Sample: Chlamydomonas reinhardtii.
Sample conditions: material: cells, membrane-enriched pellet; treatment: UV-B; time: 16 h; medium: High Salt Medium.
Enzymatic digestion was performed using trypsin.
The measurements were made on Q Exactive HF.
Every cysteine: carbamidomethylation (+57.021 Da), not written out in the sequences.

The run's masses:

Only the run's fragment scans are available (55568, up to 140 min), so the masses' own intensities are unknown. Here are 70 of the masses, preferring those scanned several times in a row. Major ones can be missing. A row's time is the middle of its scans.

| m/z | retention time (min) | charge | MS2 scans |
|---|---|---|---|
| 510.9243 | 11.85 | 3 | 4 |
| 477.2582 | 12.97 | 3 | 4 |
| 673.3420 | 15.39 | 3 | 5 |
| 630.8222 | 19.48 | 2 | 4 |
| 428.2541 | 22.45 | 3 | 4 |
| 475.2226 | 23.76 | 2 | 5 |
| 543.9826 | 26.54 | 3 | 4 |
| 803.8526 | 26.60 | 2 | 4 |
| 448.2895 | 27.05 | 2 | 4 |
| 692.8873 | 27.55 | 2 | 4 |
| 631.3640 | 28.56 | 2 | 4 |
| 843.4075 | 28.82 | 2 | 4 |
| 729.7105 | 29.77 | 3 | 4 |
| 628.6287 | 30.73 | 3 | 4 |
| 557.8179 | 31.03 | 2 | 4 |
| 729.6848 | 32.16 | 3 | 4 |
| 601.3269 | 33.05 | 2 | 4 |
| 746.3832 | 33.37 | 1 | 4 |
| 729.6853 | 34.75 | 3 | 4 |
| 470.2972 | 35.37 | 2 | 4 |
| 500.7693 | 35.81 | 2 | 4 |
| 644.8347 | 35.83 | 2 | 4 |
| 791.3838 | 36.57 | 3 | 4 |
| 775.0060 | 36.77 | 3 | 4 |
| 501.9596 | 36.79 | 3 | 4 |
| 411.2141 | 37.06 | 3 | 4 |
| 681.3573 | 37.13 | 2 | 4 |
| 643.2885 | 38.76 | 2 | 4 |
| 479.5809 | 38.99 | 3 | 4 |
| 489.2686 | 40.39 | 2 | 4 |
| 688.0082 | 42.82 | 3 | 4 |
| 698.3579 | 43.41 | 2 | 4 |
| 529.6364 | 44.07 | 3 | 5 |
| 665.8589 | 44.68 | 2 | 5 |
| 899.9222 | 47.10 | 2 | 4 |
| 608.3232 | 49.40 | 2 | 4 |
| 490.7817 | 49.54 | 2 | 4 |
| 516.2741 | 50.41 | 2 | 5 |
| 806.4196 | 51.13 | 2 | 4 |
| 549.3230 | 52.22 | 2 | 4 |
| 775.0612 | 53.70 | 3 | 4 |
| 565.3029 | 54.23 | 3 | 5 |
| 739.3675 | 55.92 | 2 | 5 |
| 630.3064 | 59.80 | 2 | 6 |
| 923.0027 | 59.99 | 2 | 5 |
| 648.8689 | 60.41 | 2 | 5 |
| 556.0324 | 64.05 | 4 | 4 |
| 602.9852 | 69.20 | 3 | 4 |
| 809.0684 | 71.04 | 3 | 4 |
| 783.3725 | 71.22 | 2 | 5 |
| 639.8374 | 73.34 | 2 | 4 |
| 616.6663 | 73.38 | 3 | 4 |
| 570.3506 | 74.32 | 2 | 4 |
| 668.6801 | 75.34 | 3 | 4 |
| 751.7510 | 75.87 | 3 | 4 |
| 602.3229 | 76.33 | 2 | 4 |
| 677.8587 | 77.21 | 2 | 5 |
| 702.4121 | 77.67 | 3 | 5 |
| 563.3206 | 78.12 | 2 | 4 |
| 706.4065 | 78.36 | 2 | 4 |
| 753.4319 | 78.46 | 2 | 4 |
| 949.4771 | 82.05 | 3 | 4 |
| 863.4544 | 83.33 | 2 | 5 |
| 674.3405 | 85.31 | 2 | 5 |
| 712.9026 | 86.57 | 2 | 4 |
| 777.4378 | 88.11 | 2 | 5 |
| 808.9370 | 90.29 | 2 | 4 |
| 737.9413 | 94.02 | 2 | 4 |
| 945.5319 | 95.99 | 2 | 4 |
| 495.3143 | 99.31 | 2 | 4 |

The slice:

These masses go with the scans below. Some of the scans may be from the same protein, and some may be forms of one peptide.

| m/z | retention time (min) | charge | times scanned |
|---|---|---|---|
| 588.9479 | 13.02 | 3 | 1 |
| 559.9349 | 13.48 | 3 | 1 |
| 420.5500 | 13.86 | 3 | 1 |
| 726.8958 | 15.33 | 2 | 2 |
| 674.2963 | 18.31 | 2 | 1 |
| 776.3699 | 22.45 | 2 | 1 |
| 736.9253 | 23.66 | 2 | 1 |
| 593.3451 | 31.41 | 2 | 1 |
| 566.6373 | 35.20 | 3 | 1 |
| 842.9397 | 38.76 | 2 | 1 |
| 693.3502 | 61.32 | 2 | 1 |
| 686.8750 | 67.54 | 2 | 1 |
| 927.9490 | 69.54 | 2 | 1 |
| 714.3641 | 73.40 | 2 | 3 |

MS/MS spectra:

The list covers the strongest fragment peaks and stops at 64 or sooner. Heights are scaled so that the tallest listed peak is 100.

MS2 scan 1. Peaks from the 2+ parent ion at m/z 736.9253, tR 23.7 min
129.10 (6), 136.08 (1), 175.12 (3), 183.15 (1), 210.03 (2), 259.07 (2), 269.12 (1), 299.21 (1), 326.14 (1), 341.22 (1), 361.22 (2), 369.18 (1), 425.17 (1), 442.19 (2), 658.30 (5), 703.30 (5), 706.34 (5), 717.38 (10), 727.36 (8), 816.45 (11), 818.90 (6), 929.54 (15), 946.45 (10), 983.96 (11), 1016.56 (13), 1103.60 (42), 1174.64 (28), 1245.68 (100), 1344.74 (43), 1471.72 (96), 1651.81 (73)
Ions assigned:
ion	m/z
y_1	175.12
b_3	299.21
VLQ internal	341.22
y_3	361.22
y_6	717.38
y_7	816.45
y_8	929.54
y_9	1016.56
y_10	1103.60
y_11	1174.64
y_12	1245.68
y_13	1344.74
Top hit: KVAASSLVLQDVSR
Assignment confidence: secure
Runners-up: none
Source protein: Mitochondrial NADH:ubiquinone oxidoreductase 19 kDa subunit (CHLRE_09g416150v5, Q6QAY3)

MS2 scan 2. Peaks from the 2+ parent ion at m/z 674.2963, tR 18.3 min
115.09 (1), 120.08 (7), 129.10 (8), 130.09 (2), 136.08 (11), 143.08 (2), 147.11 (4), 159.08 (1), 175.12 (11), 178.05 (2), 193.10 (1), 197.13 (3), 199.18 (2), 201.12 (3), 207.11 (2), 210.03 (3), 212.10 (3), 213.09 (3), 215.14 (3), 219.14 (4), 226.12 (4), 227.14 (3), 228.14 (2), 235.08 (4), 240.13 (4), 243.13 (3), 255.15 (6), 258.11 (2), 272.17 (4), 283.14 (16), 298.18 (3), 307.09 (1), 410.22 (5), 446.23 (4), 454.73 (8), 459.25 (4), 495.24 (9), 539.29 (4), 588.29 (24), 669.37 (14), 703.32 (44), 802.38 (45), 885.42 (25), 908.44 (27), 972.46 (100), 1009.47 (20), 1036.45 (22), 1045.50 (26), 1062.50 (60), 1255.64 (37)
Ions assigned:
ion	m/z
F immonium	120.08
Y immonium	136.08
y_1	175.12
a_2	283.14
y_3	459.25
y_4	588.29
y_5	703.32
y_6	802.38
y_7-64	885.42
y_8-64	972.46
y_8	1036.45
Top hit: FYSM(ox)VDEFHR with an M+1 precursor
Assignment confidence: secure
Runners-up: none
Source protein: Mitochondrial NADH:ubiquinone oxidoreductase 19 kDa subunit (CHLRE_09g416150v5, Q6QAY3)

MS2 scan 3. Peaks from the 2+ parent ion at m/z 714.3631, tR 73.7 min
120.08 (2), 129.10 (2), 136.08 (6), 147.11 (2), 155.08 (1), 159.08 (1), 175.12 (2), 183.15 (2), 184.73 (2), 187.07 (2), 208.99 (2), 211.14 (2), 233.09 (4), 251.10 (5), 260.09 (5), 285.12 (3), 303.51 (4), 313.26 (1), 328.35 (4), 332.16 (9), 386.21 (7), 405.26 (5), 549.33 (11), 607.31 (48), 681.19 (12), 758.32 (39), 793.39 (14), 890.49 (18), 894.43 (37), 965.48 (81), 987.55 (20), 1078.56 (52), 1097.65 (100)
Ions assigned:
ion	m/z
F immonium	120.08
y_1-18	129.10
Y immonium	136.08
y_1	147.11
b_2-18	233.09
b_2	251.10
b_3-18	332.16
y_5	607.31
y_6	793.39
y_7	894.43
y_8	965.48
y_9	1078.56
Top hit: YSVLATWPDFTK
Assignment confidence: secure
Runners-up: none
Source protein: Mitochondrial NADH:ubiquinone oxidoreductase 19 kDa subunit (CHLRE_09g416150v5, Q6QAY3)

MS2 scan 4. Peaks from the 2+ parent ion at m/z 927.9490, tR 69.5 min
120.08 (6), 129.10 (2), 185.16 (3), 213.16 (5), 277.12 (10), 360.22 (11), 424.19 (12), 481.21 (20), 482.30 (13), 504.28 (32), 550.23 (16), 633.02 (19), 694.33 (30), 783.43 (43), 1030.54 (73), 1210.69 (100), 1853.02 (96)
Ions assigned:
ion	m/z
F immonium	120.08
y_1-18	129.10
b_2	277.12
y_3	360.22
b_3	424.19
b_4	481.21
y_5	504.28
b_5-18	550.23
y_11	1030.54
Top hit: (fo)-FTFGSAADGPTASLGSNVK
Assignment confidence: uncertain
Runners-up: none
Source protein: Mitochondrial NADH:ubiquinone oxidoreductase 19 kDa subunit (CHLRE_09g416150v5, Q6QAY3), if the peptide is right

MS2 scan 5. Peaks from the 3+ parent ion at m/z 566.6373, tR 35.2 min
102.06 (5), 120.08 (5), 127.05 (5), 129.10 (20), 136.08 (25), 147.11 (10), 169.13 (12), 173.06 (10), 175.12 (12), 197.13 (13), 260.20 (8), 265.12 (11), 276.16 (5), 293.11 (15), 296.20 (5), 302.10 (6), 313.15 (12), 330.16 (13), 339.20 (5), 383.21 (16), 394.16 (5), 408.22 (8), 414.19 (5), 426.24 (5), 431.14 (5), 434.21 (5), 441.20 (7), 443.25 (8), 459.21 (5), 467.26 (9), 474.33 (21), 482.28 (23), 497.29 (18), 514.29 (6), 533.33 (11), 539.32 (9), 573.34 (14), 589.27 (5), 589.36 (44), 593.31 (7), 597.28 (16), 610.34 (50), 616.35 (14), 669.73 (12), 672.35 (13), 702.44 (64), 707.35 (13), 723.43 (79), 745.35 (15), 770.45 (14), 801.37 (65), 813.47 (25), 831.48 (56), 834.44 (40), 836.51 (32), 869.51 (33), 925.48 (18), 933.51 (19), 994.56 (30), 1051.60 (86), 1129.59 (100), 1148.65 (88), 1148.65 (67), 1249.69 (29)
Ions assigned:
ion	m/z
E immonium	102.06
a_2	129.10
Y immonium	136.08
y_1	175.12
TPGG internal	313.15
y_3	383.21
YET internal	394.16
PGGTI internal	426.24
y_4	482.28
PGGTIL internal	539.32
y_5-17	593.31
y_5	610.34
y_12-18^2	616.35
y_6	723.43
y_7	836.51
y_9	994.56
y_10	1051.60
y_11	1148.65
y_12	1249.69
Top hit: GVYETPGGTILQVAHR
Assignment confidence: secure
Runners-up: none
Source protein: argininosuccinate synthase (CHLRE_09g416050v5, A8J506)
Further peaks fit a co-eluting peptide: GDEELDTLIK, 2+, precursor 566.79. Ions: y_1 147.11, b_2 173.06, y_2 260.20, b_3 302.10, b_4 431.14, y_4 474.33, y_5 589.36, y_6 702.44, y_7 831.48

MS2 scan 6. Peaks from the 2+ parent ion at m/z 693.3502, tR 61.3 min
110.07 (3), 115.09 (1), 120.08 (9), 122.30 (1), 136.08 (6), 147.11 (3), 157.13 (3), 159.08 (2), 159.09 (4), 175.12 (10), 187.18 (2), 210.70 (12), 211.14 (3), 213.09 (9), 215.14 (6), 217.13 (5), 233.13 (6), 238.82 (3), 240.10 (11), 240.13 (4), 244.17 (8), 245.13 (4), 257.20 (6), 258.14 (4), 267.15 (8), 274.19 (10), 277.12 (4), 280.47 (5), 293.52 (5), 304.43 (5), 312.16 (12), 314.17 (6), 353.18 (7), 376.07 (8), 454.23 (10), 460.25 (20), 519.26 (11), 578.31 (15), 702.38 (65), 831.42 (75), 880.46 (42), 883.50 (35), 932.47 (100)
Ions assigned:
ion	m/z
y_1	175.12
LT internal	215.14
b_2	240.10
b_3	353.18
b_4	454.23
y_4	460.25
y_6	702.38
y_7	831.42
y_8	932.47
Top hit: (pyro)-QQLTTELEGLDR
Assignment confidence: secure
Runners-up: none
Source protein: Plastid lipid-associated protein/fibrillin conserved domain-containing protein (CHLRE_03g188700v5, A0A2K3DY88)

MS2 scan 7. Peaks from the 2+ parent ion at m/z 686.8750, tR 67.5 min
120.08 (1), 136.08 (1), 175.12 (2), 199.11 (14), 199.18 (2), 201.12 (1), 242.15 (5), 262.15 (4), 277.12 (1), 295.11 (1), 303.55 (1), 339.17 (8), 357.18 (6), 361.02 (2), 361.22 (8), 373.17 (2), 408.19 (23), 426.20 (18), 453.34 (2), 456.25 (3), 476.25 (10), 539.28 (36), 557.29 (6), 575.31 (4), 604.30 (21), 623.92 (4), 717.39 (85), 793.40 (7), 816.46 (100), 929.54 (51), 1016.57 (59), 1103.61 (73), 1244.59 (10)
Against scan 1, the neutral mass is about 100.10 Da lighter. Shared peaks include that scan's y_1, y_3, y_6, y_7, y_8, y_9 and y_10. Moved by the same mass: scan 1's b_3 to 199.11 (b_2 here).
Ions assigned:
ion	m/z
y_1	175.12
b_2	199.11
SL internal	201.12
a_3	242.15
y_2	262.15
b_4-18	339.17
b_4	357.18
y_3	361.22
b_5-18	426.20
y_4	476.25
b_6-18	539.28
b_6	557.29
y_5	604.30
y_6	717.39
y_7	816.46
y_8	929.54
y_9	1016.57
y_10	1103.61
Top hit: (fo)-VAASSLVLQDVSR
Assignment confidence: probable
Runners-up: none
Source protein: Mitochondrial NADH:ubiquinone oxidoreductase 19 kDa subunit (CHLRE_09g416150v5, Q6QAY3)

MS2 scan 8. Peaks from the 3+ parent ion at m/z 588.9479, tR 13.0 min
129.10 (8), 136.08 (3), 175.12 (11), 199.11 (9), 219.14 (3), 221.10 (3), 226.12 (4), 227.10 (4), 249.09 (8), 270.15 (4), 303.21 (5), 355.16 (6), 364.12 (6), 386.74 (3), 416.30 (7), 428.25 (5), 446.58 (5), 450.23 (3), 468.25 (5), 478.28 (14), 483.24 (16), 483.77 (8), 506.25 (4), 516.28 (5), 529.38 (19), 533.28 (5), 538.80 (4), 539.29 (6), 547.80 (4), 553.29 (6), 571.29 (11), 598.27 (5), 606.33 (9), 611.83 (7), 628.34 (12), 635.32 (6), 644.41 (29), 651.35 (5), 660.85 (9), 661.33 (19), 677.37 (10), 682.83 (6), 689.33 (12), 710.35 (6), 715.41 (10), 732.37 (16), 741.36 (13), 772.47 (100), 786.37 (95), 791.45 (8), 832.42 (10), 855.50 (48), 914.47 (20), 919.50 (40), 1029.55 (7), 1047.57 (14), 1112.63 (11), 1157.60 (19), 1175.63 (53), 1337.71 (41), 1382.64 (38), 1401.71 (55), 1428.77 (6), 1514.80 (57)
Ions assigned:
ion	m/z
y_1	175.12
a_2	221.10
b_2	249.09
y_2	303.21
PEQ internal	355.16
b_3	364.12
y_7^2	386.74
y_3	416.30
y_4	529.38
y_5	644.41
y_7	772.47
y_8-64	855.50
y_8	919.50
y_9-18	1029.55
y_10	1175.63
y_12-64	1337.71
y_12	1401.71
Top hit: M(ox)TDPEQQM(ox)GADIIKR
Assignment confidence: secure
Runners-up: none
Source protein: Uncharacterized protein (CHLRE_17g741450v5, A0A2K3CRS9)

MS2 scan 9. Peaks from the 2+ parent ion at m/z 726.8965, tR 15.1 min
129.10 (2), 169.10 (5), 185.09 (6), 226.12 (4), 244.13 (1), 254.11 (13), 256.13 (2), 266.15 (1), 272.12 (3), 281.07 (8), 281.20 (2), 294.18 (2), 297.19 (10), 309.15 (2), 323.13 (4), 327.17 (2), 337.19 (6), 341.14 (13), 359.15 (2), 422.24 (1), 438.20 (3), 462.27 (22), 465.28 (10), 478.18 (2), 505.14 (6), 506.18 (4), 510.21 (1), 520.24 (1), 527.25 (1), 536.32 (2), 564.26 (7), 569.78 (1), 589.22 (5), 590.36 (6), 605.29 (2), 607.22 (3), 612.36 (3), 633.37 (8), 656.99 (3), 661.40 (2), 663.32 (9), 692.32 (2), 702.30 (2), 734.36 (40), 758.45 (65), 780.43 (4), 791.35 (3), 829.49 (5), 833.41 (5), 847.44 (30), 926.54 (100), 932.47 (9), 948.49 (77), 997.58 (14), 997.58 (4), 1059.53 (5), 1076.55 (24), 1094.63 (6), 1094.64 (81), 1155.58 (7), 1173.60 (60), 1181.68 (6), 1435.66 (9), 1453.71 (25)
Ions assigned:
ion	m/z
y_1-18	129.10
PA internal	169.10
b_2	185.09
a_3	244.13
b_3-18	254.11
SPA internal	256.13
PAP internal	266.15
b_3	272.12
y_2	294.18
PAK internal	297.19
PAPA internal	337.19
b_4-18	341.14
b_4	359.15
b_5-18	438.20
y_4	462.27
PAPAK internal	465.28
y_5	590.36
y_6	661.40
y_7	758.45
y_8	829.49
y_9	926.54
y_10	997.58
y_11	1094.64
Top hit: (ac)-AASSPAPAPAKPAFK
Assignment confidence: favoured
Runners-up: none
Source protein: Uncharacterized protein (CHLRE_17g713350v5, A8JDE3), if the peptide is right

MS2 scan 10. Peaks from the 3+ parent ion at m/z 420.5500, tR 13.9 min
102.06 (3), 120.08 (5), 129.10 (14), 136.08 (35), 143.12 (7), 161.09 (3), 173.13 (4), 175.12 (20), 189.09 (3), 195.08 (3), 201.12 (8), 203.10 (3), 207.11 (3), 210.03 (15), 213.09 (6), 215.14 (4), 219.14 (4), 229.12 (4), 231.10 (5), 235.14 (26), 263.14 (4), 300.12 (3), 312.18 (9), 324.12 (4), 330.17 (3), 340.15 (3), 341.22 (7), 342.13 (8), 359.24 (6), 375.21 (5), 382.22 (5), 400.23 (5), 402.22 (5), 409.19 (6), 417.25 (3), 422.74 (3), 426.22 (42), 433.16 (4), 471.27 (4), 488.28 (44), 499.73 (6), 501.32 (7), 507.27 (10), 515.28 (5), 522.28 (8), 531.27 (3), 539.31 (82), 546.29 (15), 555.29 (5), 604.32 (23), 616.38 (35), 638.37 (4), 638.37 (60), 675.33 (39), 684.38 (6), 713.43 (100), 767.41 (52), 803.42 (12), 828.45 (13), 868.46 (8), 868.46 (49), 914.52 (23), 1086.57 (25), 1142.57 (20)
Ions assigned:
ion	m/z
E immonium	102.06
Y immonium	136.08
y_1	175.12
VE-28 internal	201.12
ET-28 internal	203.10
ET-18 internal	213.09
VE internal	229.12
ET internal	231.10
a_2	235.14
b_2	263.14
y_2	312.18
VET internal	330.17
y_6-18^2	375.21
y_3-17	409.19
y_3	426.22
y_4-17	522.28
y_4	539.31
y_5	638.37
y_6	767.41
y_7	868.46
Top hit: YVETEVLNHR
Assignment confidence: secure
Runners-up: none
Source protein: Uncharacterized protein (CHLRE_06g292700v5, A8JFM9)
Further peaks fit a co-eluting peptide: VQDLKEEIER, 3+, precursor 420.23. Ions: y_3 417.25, y_4 546.29, y_5 675.33, y_6 803.42

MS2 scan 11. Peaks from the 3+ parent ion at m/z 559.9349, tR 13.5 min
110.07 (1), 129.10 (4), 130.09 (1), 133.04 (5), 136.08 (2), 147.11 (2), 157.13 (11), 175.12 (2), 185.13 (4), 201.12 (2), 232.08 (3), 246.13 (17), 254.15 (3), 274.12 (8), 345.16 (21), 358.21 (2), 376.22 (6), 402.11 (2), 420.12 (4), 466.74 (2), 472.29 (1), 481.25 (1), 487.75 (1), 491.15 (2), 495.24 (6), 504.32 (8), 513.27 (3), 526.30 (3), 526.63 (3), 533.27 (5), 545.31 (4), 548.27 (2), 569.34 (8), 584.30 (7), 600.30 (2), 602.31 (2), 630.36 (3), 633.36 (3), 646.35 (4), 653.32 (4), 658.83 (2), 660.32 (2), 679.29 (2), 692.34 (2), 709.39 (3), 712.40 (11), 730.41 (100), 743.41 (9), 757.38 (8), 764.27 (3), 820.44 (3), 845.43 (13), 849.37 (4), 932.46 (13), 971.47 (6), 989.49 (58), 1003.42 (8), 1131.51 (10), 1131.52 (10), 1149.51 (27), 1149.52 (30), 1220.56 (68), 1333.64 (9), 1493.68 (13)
Ions assigned:
ion	m/z
y_1-18	129.10
y_1-17	130.09
C(cam) immonium	133.04
y_1	147.11
a_2	157.13
b_2	185.13
AC internal	232.08
LC-28 internal	246.13
LC internal	274.12
b_3	345.16
y_4-18	358.21
y_4	376.22
CGSD internal	420.12
y_10^2	495.24
y_5	504.32
PEKGT internal	513.27
PEKGTA internal	584.30
y_6	633.36
y_7-18	712.40
y_7	730.41
y_8	845.43
y_9	932.46
y_10-18	971.47
y_10	989.49
y_11-18	1131.51
y_11	1149.52
y_12	1220.56
y_13	1333.64
y_14	1493.68
Top hit: ALCLACGSDPEKGTAK
Assignment confidence: secure
Runners-up: none
Source protein: Uncharacterized protein (CHLRE_17g713350v5, A8JDE3)

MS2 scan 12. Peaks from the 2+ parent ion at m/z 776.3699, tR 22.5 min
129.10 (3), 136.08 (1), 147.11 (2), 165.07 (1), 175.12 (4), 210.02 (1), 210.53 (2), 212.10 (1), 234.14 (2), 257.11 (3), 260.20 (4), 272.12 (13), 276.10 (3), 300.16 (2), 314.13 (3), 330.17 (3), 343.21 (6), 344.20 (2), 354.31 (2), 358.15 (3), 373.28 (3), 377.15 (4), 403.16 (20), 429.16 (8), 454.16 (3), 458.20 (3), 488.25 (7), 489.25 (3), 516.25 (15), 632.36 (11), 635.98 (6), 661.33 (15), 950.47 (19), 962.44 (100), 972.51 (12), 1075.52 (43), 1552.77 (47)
Ions assigned: -
Top hit: no peptide assigned

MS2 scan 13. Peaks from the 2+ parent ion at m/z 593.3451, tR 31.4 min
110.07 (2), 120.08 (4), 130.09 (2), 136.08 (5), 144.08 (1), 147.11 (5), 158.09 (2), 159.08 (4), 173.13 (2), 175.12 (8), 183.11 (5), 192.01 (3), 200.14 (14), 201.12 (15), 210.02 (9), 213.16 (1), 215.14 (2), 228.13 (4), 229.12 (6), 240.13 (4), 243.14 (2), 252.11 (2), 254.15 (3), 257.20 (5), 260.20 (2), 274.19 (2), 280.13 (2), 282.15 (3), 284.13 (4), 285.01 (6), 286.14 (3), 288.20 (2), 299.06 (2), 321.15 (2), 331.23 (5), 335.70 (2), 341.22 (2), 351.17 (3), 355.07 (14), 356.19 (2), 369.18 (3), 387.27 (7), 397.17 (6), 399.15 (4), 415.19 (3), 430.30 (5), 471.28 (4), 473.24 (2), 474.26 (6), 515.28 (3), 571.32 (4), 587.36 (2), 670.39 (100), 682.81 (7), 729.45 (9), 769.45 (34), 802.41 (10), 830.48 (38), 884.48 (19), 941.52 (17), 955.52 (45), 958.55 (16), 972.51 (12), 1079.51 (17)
Ions assigned:
ion	m/z
y_1-17	130.09
y_1	147.11
a_2	200.14
b_2	228.13
y_2	260.20
y_3	331.23
b_3	356.19
y_4	430.30
y_7	729.45
y_9-17	941.52
y_9	958.55
Top hit: NLQTGELVAIK
Assignment confidence: secure
Runners-up: none
Source protein: Uncharacterized protein (CHLRE_06g292700v5, A8JFM9)

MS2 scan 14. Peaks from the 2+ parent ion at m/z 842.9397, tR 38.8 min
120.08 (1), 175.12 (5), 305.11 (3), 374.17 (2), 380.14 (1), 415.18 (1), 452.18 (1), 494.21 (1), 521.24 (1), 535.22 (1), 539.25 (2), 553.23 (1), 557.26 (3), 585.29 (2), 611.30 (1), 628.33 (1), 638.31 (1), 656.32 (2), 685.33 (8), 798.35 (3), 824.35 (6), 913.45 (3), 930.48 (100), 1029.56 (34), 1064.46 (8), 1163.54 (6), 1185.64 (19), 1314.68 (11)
Ions assigned:
ion	m/z
y_1	175.12
VEEG internal	415.18
b_6-18	539.25
b_6	557.26
a_7	628.33
b_7-18	638.31
b_7	656.32
y_9-17	913.45
y_9	930.48
y_10	1029.56
y_12	1185.64
y_13	1314.68
Top hit: AAVEEGVVPGGGCTLLR
Assignment confidence: probable
Runners-up: none
Source protein: Uncharacterized protein (CHLRE_17g741450v5, A0A2K3CRS9)

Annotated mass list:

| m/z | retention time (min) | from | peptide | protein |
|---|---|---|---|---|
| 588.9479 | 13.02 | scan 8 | M(ox)TDPEQQM(ox)GADIIKR | Uncharacterized protein (A0A2K3CRS9) |
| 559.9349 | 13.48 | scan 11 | ALCLACGSDPEKGTAK | Uncharacterized protein (A8JDE3) |
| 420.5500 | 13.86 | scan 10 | YVETEVLNHR | Uncharacterized protein (A8JFM9) |
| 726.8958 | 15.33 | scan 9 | (ac)-AASSPAPAPAKPAFK (uncertain) | Uncharacterized protein (A8JDE3), if the peptide is right |
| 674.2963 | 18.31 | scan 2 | FYSM(ox)VDEFHR with an M+1 precursor | Mitochondrial NADH:ubiquinone oxidoreductase 19 kDa subunit (Q6QAY3) |
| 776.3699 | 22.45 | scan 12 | unassigned | - |
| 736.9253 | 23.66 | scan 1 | KVAASSLVLQDVSR | Mitochondrial NADH:ubiquinone oxidoreductase 19 kDa subunit (Q6QAY3) |
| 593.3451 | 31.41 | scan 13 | NLQTGELVAIK | Uncharacterized protein (A8JFM9) |
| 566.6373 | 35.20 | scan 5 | GVYETPGGTILQVAHR | argininosuccinate synthase (A8J506) |
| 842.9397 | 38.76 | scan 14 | AAVEEGVVPGGGCTLLR | Uncharacterized protein (A0A2K3CRS9) |
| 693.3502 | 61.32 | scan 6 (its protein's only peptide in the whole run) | (pyro)-QQLTTELEGLDR | Plastid lipid-associated protein/fibrillin conserved domain-containing protein (A0A2K3DY88) (rests on one peptide) |
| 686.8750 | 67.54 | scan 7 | (fo)-VAASSLVLQDVSR | Mitochondrial NADH:ubiquinone oxidoreductase 19 kDa subunit (Q6QAY3) |
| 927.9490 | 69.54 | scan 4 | (fo)-FTFGSAADGPTASLGSNVK (only a guess) | Mitochondrial NADH:ubiquinone oxidoreductase 19 kDa subunit (Q6QAY3), if the peptide is right |
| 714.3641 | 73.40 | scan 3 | YSVLATWPDFTK | Mitochondrial NADH:ubiquinone oxidoreductase 19 kDa subunit (Q6QAY3) |

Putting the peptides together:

- Scans 1, 2, 3 and 7: 4 peptides of Mitochondrial NADH:ubiquinone oxidoreductase 19 kDa subunit (CHLRE_09g416150v5, Q6QAY3). These scans cover residues 84-97, 117-128 and 146-155 of its 207 residues. Scan 4 may belong here too.
- Scans 8 and 14: 2 peptides of Uncharacterized protein (CHLRE_17g741450v5, A0A2K3CRS9). These scans cover residues 435-451 and 463-477 of its 581 residues.
- Scans 10 and 13: 2 peptides of Uncharacterized protein (CHLRE_06g292700v5, A8JFM9). These scans cover residues 34-44 and 55-64 of its 372 residues.